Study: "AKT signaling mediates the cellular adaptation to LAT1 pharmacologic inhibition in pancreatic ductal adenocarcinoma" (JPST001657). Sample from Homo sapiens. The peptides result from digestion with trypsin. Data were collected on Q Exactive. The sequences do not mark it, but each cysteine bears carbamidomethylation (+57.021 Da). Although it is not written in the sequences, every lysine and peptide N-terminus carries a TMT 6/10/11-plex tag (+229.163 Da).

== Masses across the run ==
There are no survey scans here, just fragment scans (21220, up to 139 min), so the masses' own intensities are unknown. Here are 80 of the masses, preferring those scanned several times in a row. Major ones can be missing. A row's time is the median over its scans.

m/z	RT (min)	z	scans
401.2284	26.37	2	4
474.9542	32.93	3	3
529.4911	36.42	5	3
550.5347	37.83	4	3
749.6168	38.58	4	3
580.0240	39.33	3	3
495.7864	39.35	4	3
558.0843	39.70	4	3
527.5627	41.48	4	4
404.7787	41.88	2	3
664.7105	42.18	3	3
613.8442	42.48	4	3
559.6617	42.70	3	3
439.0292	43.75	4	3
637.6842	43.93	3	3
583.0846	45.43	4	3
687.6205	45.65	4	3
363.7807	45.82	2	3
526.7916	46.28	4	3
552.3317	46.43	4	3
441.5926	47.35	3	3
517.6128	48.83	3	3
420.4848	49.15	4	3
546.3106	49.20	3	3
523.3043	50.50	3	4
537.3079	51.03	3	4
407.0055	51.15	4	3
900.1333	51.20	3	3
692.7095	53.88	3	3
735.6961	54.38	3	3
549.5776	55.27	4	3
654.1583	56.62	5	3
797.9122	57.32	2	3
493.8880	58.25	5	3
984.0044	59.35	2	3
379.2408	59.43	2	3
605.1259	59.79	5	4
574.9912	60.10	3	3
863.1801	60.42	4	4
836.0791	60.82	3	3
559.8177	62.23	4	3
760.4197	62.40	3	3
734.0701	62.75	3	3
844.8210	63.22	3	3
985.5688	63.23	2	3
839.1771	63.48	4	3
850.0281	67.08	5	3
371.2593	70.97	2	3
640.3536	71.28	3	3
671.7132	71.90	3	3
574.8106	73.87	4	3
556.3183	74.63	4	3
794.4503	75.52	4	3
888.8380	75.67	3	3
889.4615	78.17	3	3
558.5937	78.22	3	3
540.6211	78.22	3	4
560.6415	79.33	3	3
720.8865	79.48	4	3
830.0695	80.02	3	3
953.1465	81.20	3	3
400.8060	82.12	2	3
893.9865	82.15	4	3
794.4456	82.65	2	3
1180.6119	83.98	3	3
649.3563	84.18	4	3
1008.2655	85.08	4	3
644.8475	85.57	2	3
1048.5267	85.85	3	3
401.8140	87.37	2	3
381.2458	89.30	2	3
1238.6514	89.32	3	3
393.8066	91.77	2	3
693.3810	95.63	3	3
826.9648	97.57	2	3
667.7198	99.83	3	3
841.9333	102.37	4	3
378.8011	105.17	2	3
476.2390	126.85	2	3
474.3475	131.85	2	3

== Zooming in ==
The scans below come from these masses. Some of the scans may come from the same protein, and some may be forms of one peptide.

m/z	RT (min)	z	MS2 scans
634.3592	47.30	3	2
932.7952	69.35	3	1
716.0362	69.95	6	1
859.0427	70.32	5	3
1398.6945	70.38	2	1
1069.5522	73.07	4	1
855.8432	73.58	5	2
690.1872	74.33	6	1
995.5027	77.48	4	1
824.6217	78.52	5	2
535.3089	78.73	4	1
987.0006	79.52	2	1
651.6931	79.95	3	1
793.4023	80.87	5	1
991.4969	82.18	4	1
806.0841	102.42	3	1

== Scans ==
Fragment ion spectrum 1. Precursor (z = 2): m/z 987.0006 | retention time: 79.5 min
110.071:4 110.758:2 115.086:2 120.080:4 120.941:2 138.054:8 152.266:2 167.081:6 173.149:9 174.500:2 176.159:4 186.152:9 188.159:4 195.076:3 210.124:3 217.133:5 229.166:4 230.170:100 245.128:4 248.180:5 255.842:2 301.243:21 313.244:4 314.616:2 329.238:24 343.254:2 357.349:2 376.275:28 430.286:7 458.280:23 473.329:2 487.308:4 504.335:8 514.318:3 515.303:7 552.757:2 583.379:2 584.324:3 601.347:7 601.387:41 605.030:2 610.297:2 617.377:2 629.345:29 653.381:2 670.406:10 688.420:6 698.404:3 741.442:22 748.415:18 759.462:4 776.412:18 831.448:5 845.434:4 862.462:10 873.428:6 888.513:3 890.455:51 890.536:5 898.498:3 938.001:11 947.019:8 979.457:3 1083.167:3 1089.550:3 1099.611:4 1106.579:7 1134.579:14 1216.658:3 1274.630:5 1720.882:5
Best candidate: VEGNFNPFAS(+79.97)PQK 99%
Protein: Protein ILRUN (ILRUN, Q9H6K1)
Fragment annotation: imm F (120.080) | internal PF-CO (217.133) | tag ion (230.170) | internal PF (245.128) | a1 (301.243) | b1 (329.238) | y1 (376.275) | a2 (430.286) | b2 (458.280) | a3 (487.308) | y2 (504.335) | b3 (515.303) | y3-H2O (583.379) | a4 (601.347) | y3 (601.387) | b4 (629.345) | y4-H3PO4 (670.406) | y5-H3PO4 (741.442) | a5 (748.415) | b5 (776.412) | a6 (862.462) | b6-NH3 (873.428) | y6-H3PO4 (888.513) | b6 (890.455) | y8-H3PO4 (1099.611) | a8 (1106.579) | b8 (1134.579) | b10-H3PO4 (1274.630)

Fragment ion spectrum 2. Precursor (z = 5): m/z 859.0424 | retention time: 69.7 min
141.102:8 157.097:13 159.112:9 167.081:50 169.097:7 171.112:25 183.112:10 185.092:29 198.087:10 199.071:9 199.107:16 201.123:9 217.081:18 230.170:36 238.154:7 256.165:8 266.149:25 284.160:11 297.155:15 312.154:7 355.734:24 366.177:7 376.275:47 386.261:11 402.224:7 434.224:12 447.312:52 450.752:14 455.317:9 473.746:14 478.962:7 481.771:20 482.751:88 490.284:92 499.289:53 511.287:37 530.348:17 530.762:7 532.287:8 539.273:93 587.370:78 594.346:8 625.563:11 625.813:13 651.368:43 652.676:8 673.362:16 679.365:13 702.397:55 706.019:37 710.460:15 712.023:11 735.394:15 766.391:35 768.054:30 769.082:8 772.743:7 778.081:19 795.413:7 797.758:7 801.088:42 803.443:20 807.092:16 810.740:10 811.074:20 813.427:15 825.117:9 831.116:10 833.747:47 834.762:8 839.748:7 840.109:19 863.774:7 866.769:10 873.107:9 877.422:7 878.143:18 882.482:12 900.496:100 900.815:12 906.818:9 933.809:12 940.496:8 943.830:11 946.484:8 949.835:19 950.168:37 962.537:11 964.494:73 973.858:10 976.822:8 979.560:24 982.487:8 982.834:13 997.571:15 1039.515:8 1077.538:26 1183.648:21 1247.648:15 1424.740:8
Best candidate: RRVS(+79.97)GPDPKPGSNCSPAQSVLSEVPSVPTN(+0.98)GM(+15.99)AK 90%
Protein: Ubiquitin-like modifier-activating enzyme 1 (UBA1, P22314)
Fragment annotation: tag ion (230.170) | internal VPS-H2O (266.149) | internal VPS (284.160) | internal PAQ (297.155) | b4-H3PO4²⁺ (355.734) | y1 (376.275) | y6-CH4SO²⁺ (402.224) | y6²⁺ (434.224) | y2 (447.312) | y7-CH4SO²⁺ (450.752) | y7-H2O²⁺ (473.746) | y7²⁺ (482.751) | b7-H3PO4²⁺ (490.284) | b9³⁺ (511.287) | y3-CH4SO (530.348) | b7-NH3²⁺ (530.762) | y8²⁺ (532.287) | b7²⁺ (539.273) | y4-CH4SO (587.370) | y3 (594.346) | y4 (651.368) | y5-CH4SO (702.397) | b4-H3PO4 (710.460) | b15³⁺ (712.023) | y5 (766.391) | b17³⁺ (768.054) | y6-CH4SO (803.443) | b18³⁺ (810.740) | b18³⁺ isotope (811.074) | b19³⁺ (839.748) | y7-CH4SO (900.496) | y7-H2O (946.484) | y7 (964.494) | b7-H3PO4 (979.560) | b23³⁺ (982.487) | b7 (1077.538) | y10-CH4SO (1183.648) | y10 (1247.648)

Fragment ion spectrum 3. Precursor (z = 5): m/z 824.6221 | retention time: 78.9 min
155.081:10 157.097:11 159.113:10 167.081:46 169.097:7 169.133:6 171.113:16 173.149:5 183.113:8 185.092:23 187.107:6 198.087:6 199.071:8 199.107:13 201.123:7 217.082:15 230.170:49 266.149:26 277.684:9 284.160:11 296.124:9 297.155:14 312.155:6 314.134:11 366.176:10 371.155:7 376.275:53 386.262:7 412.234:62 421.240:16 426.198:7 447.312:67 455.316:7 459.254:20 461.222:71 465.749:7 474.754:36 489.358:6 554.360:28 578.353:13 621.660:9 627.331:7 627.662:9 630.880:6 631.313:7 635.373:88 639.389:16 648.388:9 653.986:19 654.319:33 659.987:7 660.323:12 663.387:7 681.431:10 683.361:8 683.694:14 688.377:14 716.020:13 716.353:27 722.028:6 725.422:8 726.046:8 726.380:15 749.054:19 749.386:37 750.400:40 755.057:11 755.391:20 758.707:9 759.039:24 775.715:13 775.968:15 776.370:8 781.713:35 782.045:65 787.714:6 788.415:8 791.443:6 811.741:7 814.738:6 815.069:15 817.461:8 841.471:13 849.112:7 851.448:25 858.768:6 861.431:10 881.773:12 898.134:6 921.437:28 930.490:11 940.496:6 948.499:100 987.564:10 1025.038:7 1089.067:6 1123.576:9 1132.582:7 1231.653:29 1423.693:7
Best candidate: RVSGPDPKPGS(+79.97)NCSPAQSVLSEVPSVPTN(+0.98)GMAK 90%
Protein: Ubiquitin-like modifier-activating enzyme 1 (UBA1, P22314)
Fragment annotation: tag ion (230.170) | internal VPS-H2O (266.149) | b3-H2O²⁺ (277.684) | internal VPS (284.160) | internal PTN(+0.98)-H2O (296.124) | internal PAQ (297.155) | internal PTN(+0.98) (314.134) | internal PTN(+0.98)G (371.155) | y1 (376.275) | b6-H2O²⁺ (412.234) | b6²⁺ (421.240) | y2 (447.312) | y7-H2O²⁺ (465.749) | y7²⁺ (474.754) | b3-H2O (554.360) | y3 (578.353) | y4 (635.373) | b8-H2O²⁺ (639.389) | b8²⁺ (648.388) | b14³⁺ (659.987) | b14³⁺ isotope (660.323) | b16³⁺ (716.020) | b16³⁺ isotope (716.353) | y5 (750.400) | b17³⁺ (758.707) | b17³⁺ isotope (759.039) | b18³⁺ (787.714) | b6 (841.471) | y6 (851.448) | y7-H2O (930.490) | b14-H3PO4²⁺ (940.496) | y7 (948.499) | y10 (1231.653)

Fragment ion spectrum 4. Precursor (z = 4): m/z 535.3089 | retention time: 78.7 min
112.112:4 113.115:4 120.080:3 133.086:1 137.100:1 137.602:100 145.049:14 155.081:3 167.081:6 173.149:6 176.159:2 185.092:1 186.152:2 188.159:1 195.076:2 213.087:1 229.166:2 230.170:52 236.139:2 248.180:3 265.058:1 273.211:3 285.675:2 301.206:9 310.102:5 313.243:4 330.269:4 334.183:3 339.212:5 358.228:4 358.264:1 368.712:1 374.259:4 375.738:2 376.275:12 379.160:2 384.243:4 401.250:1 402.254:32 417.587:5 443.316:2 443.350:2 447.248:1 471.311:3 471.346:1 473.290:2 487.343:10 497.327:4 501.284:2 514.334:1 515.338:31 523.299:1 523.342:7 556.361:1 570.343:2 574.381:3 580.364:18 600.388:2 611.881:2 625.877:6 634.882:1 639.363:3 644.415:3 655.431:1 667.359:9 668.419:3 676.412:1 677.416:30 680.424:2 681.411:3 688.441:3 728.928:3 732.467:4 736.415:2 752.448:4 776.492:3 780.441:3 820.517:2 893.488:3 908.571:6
Best candidate: ATLPS(+79.97)PDKLPGFK 99%
Protein: Ubiquitin-like modifier-activating enzyme 1 (UBA1, P22314)
Fragment annotation: imm F (120.080) | tag ion (230.170) | a1 (273.211) | b1 (301.206) | y4²⁺ (339.212) | y1-H2O (358.264) | a2 (374.259) | y1 (376.275) | b2-H2O (384.243) | b2 (402.254) | a3 (487.343) | b3-H2O (497.327) | b3 (515.338) | y2 (523.342) | internal PDK (570.343) | y6²⁺ (574.381) | y3 (580.364) | b8-H3PO4²⁺ (625.877) | y4 (677.416) | y8²⁺ (680.424) | b5-H3PO4 (681.411) | b7-H3PO4 (893.488)

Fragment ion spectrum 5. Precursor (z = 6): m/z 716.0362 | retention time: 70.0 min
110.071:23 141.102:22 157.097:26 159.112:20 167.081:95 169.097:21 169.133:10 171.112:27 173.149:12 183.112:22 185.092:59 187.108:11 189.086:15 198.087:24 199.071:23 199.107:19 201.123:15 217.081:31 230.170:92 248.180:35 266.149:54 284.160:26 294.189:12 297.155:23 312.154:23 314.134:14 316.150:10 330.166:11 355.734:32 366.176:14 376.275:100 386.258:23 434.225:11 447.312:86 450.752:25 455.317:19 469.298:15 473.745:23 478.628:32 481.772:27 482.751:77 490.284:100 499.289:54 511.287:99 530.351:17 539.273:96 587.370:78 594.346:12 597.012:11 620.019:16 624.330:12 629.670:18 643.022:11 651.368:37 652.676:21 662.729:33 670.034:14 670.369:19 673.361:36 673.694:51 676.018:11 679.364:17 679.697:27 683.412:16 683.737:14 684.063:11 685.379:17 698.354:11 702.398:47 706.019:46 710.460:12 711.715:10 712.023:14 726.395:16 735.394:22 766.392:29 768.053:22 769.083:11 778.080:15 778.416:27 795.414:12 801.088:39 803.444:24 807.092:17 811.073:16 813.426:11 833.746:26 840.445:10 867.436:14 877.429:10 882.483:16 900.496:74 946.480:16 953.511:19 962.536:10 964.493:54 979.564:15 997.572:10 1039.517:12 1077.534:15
The same neutral mass as scan 2, at another charge and at about the same time. Recurring here: that scan's y1, y2, y3, y4, y5, y6²⁺, y7 and y7²⁺.
Best candidate: RRVS(+79.97)GPDPKPGSNCSPAQSVLSEVPSVPTN(+0.98)GM(+15.99)AK 90%
Protein: Ubiquitin-like modifier-activating enzyme 1 (UBA1, P22314)
Fragment annotation: tag ion (230.170) | internal VPS-H2O (266.149) | internal VPS (284.160) | internal PAQ (297.155) | internal LSE-H2O (312.154) | internal PTN(+0.98) (314.134) | internal SEV (316.150) | internal LSE (330.166) | b4-H3PO4²⁺ (355.734) | y1 (376.275) | y6²⁺ (434.225) | y2 (447.312) | y7-CH4SO²⁺ (450.752) | y7-H2O²⁺ (473.745) | y7²⁺ (482.751) | b7-H3PO4²⁺ (490.284) | b9³⁺ (511.287) | y3-CH4SO (530.351) | b7²⁺ (539.273) | y4-CH4SO (587.370) | y3 (594.346) | y10²⁺ (624.330) | b13³⁺ (629.670) | y4 (651.368) | y5-CH4SO (702.398) | b4-H3PO4 (710.460) | b15³⁺ (712.023) | y5 (766.392) | b17³⁺ (768.053) | y6-CH4SO (803.444) | y6 (867.436) | y7-CH4SO (900.496) | y7-H2O (946.480) | y7 (964.493) | b7-H3PO4 (979.564) | b7 (1077.534)

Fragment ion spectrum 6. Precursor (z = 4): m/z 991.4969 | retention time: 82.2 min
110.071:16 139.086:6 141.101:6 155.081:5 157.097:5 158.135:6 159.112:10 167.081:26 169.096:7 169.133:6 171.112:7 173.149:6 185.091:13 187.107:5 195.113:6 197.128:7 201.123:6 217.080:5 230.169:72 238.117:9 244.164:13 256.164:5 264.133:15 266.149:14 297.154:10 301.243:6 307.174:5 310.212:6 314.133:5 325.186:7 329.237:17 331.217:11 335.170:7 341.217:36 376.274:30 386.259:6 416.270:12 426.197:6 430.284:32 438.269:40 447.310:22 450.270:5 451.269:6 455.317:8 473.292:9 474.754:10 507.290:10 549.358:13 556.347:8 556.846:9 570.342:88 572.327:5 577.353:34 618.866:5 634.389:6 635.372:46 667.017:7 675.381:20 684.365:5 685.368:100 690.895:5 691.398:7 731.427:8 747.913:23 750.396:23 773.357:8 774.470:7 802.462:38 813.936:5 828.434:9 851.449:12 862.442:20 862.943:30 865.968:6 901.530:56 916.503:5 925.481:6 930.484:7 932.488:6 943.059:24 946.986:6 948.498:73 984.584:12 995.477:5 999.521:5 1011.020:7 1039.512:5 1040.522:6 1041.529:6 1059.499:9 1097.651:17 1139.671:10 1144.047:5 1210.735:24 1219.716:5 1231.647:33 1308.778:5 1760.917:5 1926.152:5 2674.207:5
Against scan 3, the neutral mass is about 156.12 Da lighter. Recurring here: that scan's y1, y2, y4, y5, y6, y7, y7²⁺ and y10. Moved by the same mass: scan 3's b6 to 685.368 (b5 here).
Best candidate: VSGPDPKPGSNCS(+79.97)PAQSVLSEVPSVPTN(+0.98)GMAK 90%
Protein: Ubiquitin-like modifier-activating enzyme 1 (UBA1, P22314)
Fragment annotation: internal PA-CO (141.101) | internal GP (155.081) | internal PS-CO (157.097) | internal SV-CO (159.112) | internal PS-H2O (167.081) | internal PA (169.096) | internal VP-CO (169.133) | internal PS (185.091) | internal SV (187.107) | internal VP (197.128) | internal LS (201.123) | internal SE (217.080) | tag ion (230.169) | internal PAQ (297.154) | a1 (301.243) | internal PTN(+0.98) (314.133) | b1 (329.237) | y1 (376.274) | b2 (416.270) | y2-NH3 (430.284) | y2 (447.310) | internal PK (455.317) | b3 (473.292) | y7²⁺ (474.754) | b4 (570.342) | b8²⁺ (618.866) | y4 (635.372) | b5 (685.368) | b10²⁺ (690.895) | b10²⁺ isotope (691.398) | b11²⁺ (747.913) | y5 (750.396) | y6 (851.449) | b13-H3PO4²⁺ (862.442) | b13-H3PO4²⁺ isotope (862.943) | y7-H2O (930.484) | y7 (948.498) | b15²⁺ (995.477) | b16²⁺ (1059.499) | b7 (1139.671) | b18-NH3²⁺ (1144.047) | b8-NH3 (1219.716) | y10 (1231.647)

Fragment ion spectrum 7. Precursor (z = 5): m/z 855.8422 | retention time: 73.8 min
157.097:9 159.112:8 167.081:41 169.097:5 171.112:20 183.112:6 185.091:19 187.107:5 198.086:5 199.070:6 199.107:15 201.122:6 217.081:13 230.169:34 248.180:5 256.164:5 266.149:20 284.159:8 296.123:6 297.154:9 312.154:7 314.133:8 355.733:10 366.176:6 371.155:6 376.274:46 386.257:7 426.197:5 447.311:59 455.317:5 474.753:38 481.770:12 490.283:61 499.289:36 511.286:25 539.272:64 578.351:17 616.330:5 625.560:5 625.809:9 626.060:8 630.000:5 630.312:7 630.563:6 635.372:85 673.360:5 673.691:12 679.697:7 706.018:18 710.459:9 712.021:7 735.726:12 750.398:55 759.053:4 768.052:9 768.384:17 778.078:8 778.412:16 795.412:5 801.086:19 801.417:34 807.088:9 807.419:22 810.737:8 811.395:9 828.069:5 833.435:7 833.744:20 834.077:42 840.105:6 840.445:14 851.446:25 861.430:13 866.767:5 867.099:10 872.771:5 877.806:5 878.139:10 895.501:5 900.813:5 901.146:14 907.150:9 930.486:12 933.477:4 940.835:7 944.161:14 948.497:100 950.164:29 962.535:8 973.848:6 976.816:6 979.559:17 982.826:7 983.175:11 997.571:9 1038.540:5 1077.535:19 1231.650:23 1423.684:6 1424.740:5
Compared with scan 5, the neutral mass is about 16.00 Da lighter. Recurring here: that scan's b7, b7²⁺, b9³⁺, b15³⁺, b17³⁺, y1 and y2. Moved by the same mass: that scan's y3 to 578.351, y4 to 635.372, y5 to 750.398, y6 to 851.446, y7 to 948.497.
Best candidate: RRVS(+79.97)GPDPKPGSNCSPAQSVLSEVPSVPTN(+0.98)GMAK 90%
Protein: Ubiquitin-like modifier-activating enzyme 1 (UBA1, P22314)
Fragment annotation: internal SP-CO (157.097) | internal SV-CO (159.112) | internal SP-H2O (167.081) | internal PA (169.097) | internal PT-CO (171.112) | internal LS-H2O (183.112) | internal SP (185.091) | internal SV (187.107) | internal SE-H2O (199.070) | internal PT (199.107) | internal LS (201.122) | internal SE (217.081) | tag ion (230.169) | internal VPS-H2O (266.149) | internal VPS (284.159) | internal PTN(+0.98)-H2O (296.123) | internal PAQ (297.154) | internal PTN(+0.98) (314.133) | b4-H3PO4²⁺ (355.733) | internal PTN(+0.98)G (371.155) | y1 (376.274) | y2 (447.311) | internal PK (455.317) | y7²⁺ (474.753) | b7-H3PO4²⁺ (490.283) | b9³⁺ (511.286) | b7²⁺ (539.272) | y3 (578.351) | y10²⁺ (616.330) | y4 (635.372) | b4-H3PO4 (710.459) | b15³⁺ (712.021) | y5 (750.398) | b17³⁺ (768.052) | b17³⁺ isotope (768.384) | b18³⁺ (810.737) | y6-H2O (833.435) | y6 (851.446) | b20³⁺ (872.771) | y7-H2O (930.486) | y7 (948.497) | b7-H3PO4 (979.559) | b7 (1077.535) | y10 (1231.650)

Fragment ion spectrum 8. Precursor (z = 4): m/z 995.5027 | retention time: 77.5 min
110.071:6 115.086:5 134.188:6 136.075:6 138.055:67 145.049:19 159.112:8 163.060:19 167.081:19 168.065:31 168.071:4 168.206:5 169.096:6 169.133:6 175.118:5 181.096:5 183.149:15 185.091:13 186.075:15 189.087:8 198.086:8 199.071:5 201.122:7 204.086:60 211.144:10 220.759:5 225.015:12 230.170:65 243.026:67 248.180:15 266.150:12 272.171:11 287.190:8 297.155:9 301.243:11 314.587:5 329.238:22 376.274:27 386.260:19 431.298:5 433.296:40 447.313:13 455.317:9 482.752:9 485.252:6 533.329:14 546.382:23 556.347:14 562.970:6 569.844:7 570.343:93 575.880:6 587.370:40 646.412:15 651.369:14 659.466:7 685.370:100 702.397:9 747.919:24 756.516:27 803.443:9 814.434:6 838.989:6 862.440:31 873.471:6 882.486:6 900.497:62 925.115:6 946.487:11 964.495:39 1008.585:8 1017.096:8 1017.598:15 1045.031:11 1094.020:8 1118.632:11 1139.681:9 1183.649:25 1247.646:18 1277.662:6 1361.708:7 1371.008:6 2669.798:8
Against scan 6, this peptide measures about 16.02 Da heavier. Shared peaks include that scan's b1, b4, b5, b7, b11²⁺, y1 and y2. Moved by the same mass: scan 6's y10 to 1247.646.
Best candidate: VSGPDPKPGSNCS(+79.97)PAQSVLSEVPSVPTN(+0.98)GM(+15.99)AK 90%
Protein: Ubiquitin-like modifier-activating enzyme 1 (UBA1, P22314)
Fragment annotation: tag ion (230.170) | internal PAQ (297.155) | a1 (301.243) | b1 (329.238) | y1 (376.274) | y2 (447.313) | y7²⁺ (482.752) | b4 (570.343) | y4-CH4SO (587.370) | y4 (651.369) | b5 (685.370) | y5-CH4SO (702.397) | b11²⁺ (747.919) | y6-CH4SO (803.443) | b13-H3PO4²⁺ (862.440) | y7-CH4SO (900.497) | y7-H2O (946.487) | y7 (964.495) | b17-H2O²⁺ (1094.020) | b7 (1139.681) | y10-CH4SO (1183.649) | y10 (1247.646)

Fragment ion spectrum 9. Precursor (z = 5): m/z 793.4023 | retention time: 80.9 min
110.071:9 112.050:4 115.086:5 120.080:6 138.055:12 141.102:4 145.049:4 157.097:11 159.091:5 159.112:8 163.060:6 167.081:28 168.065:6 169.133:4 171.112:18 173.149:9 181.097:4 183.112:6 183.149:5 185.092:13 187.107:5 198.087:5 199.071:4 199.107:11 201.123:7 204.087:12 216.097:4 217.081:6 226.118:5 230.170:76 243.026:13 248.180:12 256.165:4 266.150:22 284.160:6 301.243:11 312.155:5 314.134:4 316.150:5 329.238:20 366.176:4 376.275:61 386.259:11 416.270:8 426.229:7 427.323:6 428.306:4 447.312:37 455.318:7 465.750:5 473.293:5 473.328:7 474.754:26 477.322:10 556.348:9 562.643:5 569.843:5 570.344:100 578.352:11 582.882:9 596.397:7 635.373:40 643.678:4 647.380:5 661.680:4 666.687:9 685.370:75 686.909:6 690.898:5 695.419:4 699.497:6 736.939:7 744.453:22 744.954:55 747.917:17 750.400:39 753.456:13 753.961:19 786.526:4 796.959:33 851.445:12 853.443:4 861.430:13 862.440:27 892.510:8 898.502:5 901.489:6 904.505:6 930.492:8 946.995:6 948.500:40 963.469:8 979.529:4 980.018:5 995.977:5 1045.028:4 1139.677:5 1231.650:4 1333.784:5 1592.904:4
Same neutral mass as scan 6, at another charge. The peaks in common include scan 6's y1, y2, y4, y5, y6, y7, y7²⁺ and y10.
Best candidate: VSGPDPKPGSNCS(+79.97)PAQSVLSEVPSVPTN(+0.98)GMAK 90%
Protein: Ubiquitin-like modifier-activating enzyme 1 (UBA1, P22314)
Fragment annotation: internal PS-CO (157.097) | internal SV-CO (159.112) | internal PS-H2O (167.081) | internal PT-CO (171.112) | internal PT-H2O (181.097) | internal LS-H2O (183.112) | internal PS (185.092) | internal SV (187.107) | internal QS-H2O (198.087) | internal SE-H2O (199.071) | internal PT (199.107) | internal LS (201.123) | internal QS (216.097) | internal SE (217.081) | tag ion (230.170) | internal VPS-H2O (266.150) | internal VPS (284.160) | a1 (301.243) | internal PTN(+0.98) (314.134) | internal SEV (316.150) | b1 (329.238) | y1 (376.275) | b2 (416.270) | y6²⁺ (426.229) | internal PK-CO (427.323) | y2 (447.312) | internal PK (455.318) | y7-H2O²⁺ (465.750) | b3 (473.293) | y7²⁺ (474.754) | b4 (570.344) | y3 (578.352) | y4 (635.373) | b9²⁺ (647.380) | b5 (685.370) | b10²⁺ (690.898) | b11²⁺ (747.917) | y5 (750.400) | y6 (851.445) | b13-H3PO4²⁺ (862.440) | y7-H2O (930.492) | y7 (948.500) | b7 (1139.677) | y10 (1231.650)

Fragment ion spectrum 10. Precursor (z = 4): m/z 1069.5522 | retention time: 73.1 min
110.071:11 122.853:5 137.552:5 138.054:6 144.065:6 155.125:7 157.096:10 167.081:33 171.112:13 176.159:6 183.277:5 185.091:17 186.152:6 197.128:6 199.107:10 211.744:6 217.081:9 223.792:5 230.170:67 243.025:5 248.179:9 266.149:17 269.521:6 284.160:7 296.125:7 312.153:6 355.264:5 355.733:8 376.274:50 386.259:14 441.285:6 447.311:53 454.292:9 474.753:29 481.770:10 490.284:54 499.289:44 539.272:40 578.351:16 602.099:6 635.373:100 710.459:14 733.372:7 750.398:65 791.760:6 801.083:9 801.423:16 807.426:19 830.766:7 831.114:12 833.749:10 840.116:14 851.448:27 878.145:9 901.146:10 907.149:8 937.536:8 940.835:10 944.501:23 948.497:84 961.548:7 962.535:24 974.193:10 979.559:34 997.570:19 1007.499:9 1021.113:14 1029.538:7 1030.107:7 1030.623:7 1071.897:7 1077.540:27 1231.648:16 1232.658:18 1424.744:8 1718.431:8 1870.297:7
The same neutral mass as scan 7, in a different charge state. Shared peaks include scan 7's y2, y3, y4, y5, y6, y7, y7²⁺ and y10.
Best candidate: RRVS(+79.97)GPDPKPGSNCSPAQSVLSEVPSVPTN(+0.98)GMAK 90%
Protein: Ubiquitin-like modifier-activating enzyme 1 (UBA1, P22314)
Fragment annotation: internal SP-CO (157.096) | internal SP-H2O (167.081) | internal PT-CO (171.112) | internal SP (185.091) | internal VP (197.128) | internal PT (199.107) | internal SE (217.081) | tag ion (230.170) | internal VPS-H2O (266.149) | internal VPS (284.160) | b4-H3PO4²⁺ (355.733) | y1 (376.274) | y2 (447.311) | y7²⁺ (474.753) | b7-H3PO4²⁺ (490.284) | b7²⁺ (539.272) | y3 (578.351) | y4 (635.373) | b4-H3PO4 (710.459) | y5-NH3 (733.372) | y5 (750.398) | y6 (851.448) | b6-H2O (944.501) | y7 (948.497) | b7-H3PO4 (979.559) | b7 (1077.540) | y10 (1231.648) | y10 isotope (1232.658)

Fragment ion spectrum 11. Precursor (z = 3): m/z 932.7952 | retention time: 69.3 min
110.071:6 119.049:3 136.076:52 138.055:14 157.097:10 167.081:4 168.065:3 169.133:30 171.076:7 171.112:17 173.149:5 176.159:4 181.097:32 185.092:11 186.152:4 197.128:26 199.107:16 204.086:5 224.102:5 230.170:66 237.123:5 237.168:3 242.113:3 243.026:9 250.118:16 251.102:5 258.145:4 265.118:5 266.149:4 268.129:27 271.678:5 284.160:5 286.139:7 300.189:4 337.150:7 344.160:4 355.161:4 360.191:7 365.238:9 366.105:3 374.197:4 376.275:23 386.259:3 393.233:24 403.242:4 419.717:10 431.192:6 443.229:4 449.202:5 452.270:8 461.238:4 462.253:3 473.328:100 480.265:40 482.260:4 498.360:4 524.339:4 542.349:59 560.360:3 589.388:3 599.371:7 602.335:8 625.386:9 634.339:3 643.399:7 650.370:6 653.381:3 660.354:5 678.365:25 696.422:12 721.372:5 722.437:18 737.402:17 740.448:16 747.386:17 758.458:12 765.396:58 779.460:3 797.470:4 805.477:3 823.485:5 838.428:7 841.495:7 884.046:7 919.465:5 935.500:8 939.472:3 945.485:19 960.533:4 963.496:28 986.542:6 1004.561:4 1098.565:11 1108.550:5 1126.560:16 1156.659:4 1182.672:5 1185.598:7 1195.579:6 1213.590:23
Best candidate: YSPTSPTYSPTSPVYTPTS(+79.97)PK 95%
Protein: DNA-directed RNA polymerase II subunit RPB1 (POLR2A, P24928)
Fragment annotation: imm Y (136.076) | internal SP-CO (157.097) | internal SP-H2O (167.081) | internal PV-CO (169.133) | internal PT-CO (171.112) | internal PT-H2O (181.097) | internal SP (185.092) | internal PV (197.128) | internal PT (199.107) | tag ion (230.170) | internal TY-CO (237.123) | y2²⁺ (237.168) | internal YS (251.102) | internal TY (265.118) | internal SPV-H2O (266.149) | internal SPT-H2O (268.129) | y3-H3PO4²⁺ (271.678) | internal SPV (284.160) | internal SPT (286.139) | internal PVY (360.191) | a1 (365.238) | internal PTS(+79.97) (366.105) | y1 (376.275) | b1 (393.233) | y5²⁺ (419.717) | internal SPTY (449.202) | a2 (452.270) | y6-H2O²⁺ (461.238) | b2-H2O (462.253) | y2 (473.328) | b2 (480.265) | internal PTSPV (482.260) | y3-H3PO4 (542.349) | y4-H3PO4 (643.399) | a4 (650.370) | b4-H2O (660.354) | b4 (678.365) | a5 (737.402) | y5-H3PO4 (740.448) | b5-H2O (747.386) | b5 (765.396) | y5 (838.428) | y6-H3PO4 (841.495) | a7 (935.500) | y6 (939.472) | b7-H2O (945.485) | b7 (963.496) | y7-H3PO4 (1004.561) | a8 (1098.565) | b8-H2O (1108.550) | b8 (1126.560) | a9 (1185.598) | b9-H2O (1195.579) | b9 (1213.590)

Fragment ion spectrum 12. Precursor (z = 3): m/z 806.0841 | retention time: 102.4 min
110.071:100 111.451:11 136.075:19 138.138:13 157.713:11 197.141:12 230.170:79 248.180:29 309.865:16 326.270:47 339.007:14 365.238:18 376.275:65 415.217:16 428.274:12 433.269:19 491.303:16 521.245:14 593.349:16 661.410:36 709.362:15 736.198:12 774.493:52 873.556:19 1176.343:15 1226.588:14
Best candidate: no peptide assigned

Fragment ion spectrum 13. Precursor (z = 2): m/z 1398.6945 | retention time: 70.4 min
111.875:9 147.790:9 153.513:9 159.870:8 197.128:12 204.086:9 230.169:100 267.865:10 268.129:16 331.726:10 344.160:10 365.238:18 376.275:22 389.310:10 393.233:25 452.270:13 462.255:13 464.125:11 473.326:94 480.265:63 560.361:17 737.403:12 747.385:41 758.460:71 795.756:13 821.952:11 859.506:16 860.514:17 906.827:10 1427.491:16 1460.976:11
Same neutral mass as scan 11, in a different charge state. A modification may sit on another residue here, which would move the fragments between the two sites. The peaks in common include scan 11's b1, b2, y1 and y2.
Best candidate: YSPTS(+79.97)PTYSPTSPVYTPTSPK 50%; YSPTSPTYS(+79.97)PTSPVYTPTSPK 10%; YSPTSPTYSPTS(+79.97)PVYTPTSPK 10%; YSPT(+79.97)SPTYSPTSPVYTPTSPK 5%
The doubt is over which residue is modified.
Protein: DNA-directed RNA polymerase II subunit RPB1 (POLR2A, P24928), if the peptide is right
Fragment annotation, taking the likeliest candidate: internal PV (197.128) | tag ion (230.169) | a1 (365.238) | y1 (376.275) | b1 (393.233) | a2 (452.270) | b2-H2O (462.255) | y2 (473.326) | b2 (480.265) | y3 (560.361) | b5-H3PO4 (747.385) | y5 (758.460) | y6 (859.506) | y6 isotope (860.514)

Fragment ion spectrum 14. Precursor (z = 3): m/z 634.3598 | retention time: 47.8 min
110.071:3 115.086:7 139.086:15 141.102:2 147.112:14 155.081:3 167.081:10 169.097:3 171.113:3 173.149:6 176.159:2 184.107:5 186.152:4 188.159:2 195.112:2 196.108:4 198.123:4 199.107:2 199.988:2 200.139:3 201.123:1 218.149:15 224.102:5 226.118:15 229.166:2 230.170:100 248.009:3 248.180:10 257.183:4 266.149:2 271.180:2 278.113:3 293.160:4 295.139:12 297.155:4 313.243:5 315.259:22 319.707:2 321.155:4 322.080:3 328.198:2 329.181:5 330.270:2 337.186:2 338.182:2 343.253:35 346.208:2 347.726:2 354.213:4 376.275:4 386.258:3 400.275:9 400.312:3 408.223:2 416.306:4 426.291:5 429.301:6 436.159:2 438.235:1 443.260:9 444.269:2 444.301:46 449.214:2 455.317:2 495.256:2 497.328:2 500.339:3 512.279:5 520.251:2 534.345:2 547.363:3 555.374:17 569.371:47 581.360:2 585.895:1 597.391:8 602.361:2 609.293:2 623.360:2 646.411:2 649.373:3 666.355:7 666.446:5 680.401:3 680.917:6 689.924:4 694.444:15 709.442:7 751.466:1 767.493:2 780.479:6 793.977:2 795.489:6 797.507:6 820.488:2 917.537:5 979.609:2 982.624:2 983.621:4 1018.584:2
Best candidate: unassigned

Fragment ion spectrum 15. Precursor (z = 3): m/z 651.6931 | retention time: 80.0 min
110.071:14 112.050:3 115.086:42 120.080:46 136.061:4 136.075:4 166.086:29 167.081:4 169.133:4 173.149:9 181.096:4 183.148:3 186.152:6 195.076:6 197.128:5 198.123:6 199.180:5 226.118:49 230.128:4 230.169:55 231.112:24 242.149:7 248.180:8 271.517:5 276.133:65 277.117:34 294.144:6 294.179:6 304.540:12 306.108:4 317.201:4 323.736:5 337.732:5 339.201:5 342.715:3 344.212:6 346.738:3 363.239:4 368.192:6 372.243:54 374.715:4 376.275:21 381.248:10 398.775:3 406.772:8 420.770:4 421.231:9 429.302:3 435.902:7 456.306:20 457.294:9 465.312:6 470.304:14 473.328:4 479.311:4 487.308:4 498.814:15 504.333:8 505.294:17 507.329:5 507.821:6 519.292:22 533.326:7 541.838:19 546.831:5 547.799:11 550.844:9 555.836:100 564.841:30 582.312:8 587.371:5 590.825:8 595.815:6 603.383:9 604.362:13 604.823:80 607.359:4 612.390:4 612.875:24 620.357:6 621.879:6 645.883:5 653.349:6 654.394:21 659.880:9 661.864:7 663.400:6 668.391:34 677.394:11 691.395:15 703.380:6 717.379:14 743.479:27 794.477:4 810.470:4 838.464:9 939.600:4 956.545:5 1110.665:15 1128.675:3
Best candidate: SKS(+79.97)PVGNPQLIQF 99%
Protein: Meiosis regulator and mRNA stability factor 1 (MARF1, Q9Y4F3)
Fragment annotation: imm F (120.080) | y1 (166.086) | internal PV-CO (169.133) | internal PV (197.128) | internal PQ-CO (198.123) | internal PQ (226.118) | tag ion (230.169) | internal QL (242.149) | y2-H2O (276.133) | y2-NH3 (277.117) | y2 (294.144) | b1 (317.201) | b2²⁺ (337.732) | internal PQL (339.201) | internal PVGN (368.192) | b3-H3PO4²⁺ (372.243) | b4-H3PO4²⁺ (420.770) | b3²⁺ (421.231) | b5-H3PO4²⁺ (470.304) | b6-H3PO4²⁺ (498.814) | b5²⁺ (519.292) | b6²⁺ (547.799) | b7-H3PO4²⁺ (555.836) | b7-H2O²⁺ (595.815) | b8-H3PO4²⁺ (604.362) | b7²⁺ (604.823) | b8²⁺ (653.349) | b9-H3PO4²⁺ (668.391) | b9²⁺ (717.379) | b3-H3PO4 (743.479) | b5-H3PO4 (939.600) | b7-H3PO4 (1110.665)

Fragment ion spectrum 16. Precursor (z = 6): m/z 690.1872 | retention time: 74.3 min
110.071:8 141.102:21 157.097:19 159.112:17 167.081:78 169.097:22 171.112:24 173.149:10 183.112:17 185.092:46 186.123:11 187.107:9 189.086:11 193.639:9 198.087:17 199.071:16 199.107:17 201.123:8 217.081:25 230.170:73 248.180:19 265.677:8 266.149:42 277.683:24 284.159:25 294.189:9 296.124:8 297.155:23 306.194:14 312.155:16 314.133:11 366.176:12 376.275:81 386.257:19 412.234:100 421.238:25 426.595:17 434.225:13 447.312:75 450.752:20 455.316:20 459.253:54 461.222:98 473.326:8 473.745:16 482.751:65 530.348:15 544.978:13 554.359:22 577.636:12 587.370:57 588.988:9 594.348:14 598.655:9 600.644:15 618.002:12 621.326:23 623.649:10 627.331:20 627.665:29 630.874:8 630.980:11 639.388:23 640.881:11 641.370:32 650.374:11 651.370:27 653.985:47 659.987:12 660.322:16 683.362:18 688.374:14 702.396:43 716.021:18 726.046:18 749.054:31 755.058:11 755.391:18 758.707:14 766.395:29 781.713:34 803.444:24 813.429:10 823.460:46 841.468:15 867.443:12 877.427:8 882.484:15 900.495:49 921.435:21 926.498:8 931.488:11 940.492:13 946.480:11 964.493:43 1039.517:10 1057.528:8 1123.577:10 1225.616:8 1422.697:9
Best candidate: RVS(+79.97)GPDPKPGSNCSPAQSVLSEVPSVPTN(+0.98)GM(+15.99)AK with an M+1 precursor 90%
Protein: Ubiquitin-like modifier-activating enzyme 1 (UBA1, P22314)
Fragment annotation: b1²⁺ (193.639) | tag ion (230.170) | internal VPS-H2O (266.149) | b3-H3PO4²⁺ (277.683) | internal VPS (284.159) | internal PTN(+0.98)-H2O (296.124) | internal PAQ (297.155) | b4-H3PO4²⁺ (306.194) | internal PTN(+0.98) (314.133) | y1 (376.275) | b6-H3PO4²⁺ (412.234) | y6²⁺ (434.225) | y2 (447.312) | y7-CH4SO²⁺ (450.752) | b8³⁺ (459.253) | b6²⁺ (461.222) | y7-H2O²⁺ (473.745) | y7²⁺ (482.751) | y3-CH4SO (530.348) | b3-H3PO4 (554.359) | b12³⁺ (577.636) | y4-CH4SO (587.370) | y3 (594.348) | b13³⁺ (630.980) | b8-H3PO4²⁺ (639.388) | y4 (651.370) | b14³⁺ (659.987) | b14³⁺ isotope (660.322) | b8²⁺ (688.374) | y5-CH4SO (702.396) | b16³⁺ (716.021) | b17³⁺ (758.707) | y5 (766.395) | y6-CH4SO (803.444) | b6-H3PO4 (823.460) | y6 (867.443) | y7-CH4SO (900.495) | b6 (921.435) | y16²⁺ (931.488) | b14-H3PO4²⁺ (940.492) | y7-H2O (946.480) | y7 (964.493)

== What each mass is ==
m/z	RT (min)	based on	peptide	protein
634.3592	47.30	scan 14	not assigned	-
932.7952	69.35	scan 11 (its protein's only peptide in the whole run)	YSPTSPTYSPTSPVYTPTS(+79.97)PK	POLR2A (rests on one peptide)
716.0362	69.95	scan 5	RRVS(+79.97)GPDPKPGSNCSPAQSVLSEVPSVPTN(+0.98)GM(+15.99)AK	UBA1
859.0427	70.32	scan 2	RRVS(+79.97)GPDPKPGSNCSPAQSVLSEVPSVPTN(+0.98)GM(+15.99)AK	UBA1
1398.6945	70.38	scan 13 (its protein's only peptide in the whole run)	YSPTS(+79.97)PTYSPTSPVYTPTSPK (uncertain)	POLR2A, if the peptide is right (rests on one peptide)
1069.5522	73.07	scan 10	RRVS(+79.97)GPDPKPGSNCSPAQSVLSEVPSVPTN(+0.98)GMAK	UBA1
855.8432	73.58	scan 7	RRVS(+79.97)GPDPKPGSNCSPAQSVLSEVPSVPTN(+0.98)GMAK	UBA1
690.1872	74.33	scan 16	RVS(+79.97)GPDPKPGSNCSPAQSVLSEVPSVPTN(+0.98)GM(+15.99)AK with an M+1 precursor	UBA1
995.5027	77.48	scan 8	VSGPDPKPGSNCS(+79.97)PAQSVLSEVPSVPTN(+0.98)GM(+15.99)AK	UBA1
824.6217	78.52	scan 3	RVSGPDPKPGS(+79.97)NCSPAQSVLSEVPSVPTN(+0.98)GMAK	UBA1
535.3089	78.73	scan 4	ATLPS(+79.97)PDKLPGFK	UBA1
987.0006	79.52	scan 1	VEGNFNPFAS(+79.97)PQK	ILRUN
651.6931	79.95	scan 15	SKS(+79.97)PVGNPQLIQF	MARF1
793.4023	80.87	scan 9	VSGPDPKPGSNCS(+79.97)PAQSVLSEVPSVPTN(+0.98)GMAK	UBA1
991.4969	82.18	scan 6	VSGPDPKPGSNCS(+79.97)PAQSVLSEVPSVPTN(+0.98)GMAK	UBA1
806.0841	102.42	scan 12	not assigned	-

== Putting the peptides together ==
- Scans 2, 3, 4, 5, 6, 7, 8, 9, 10 and 16: 4 peptides of Ubiquitin-like modifier-activating enzyme 1 (UBA1, P22314). These scans cover residues 10-43 and 831-843 of its 1058 residues.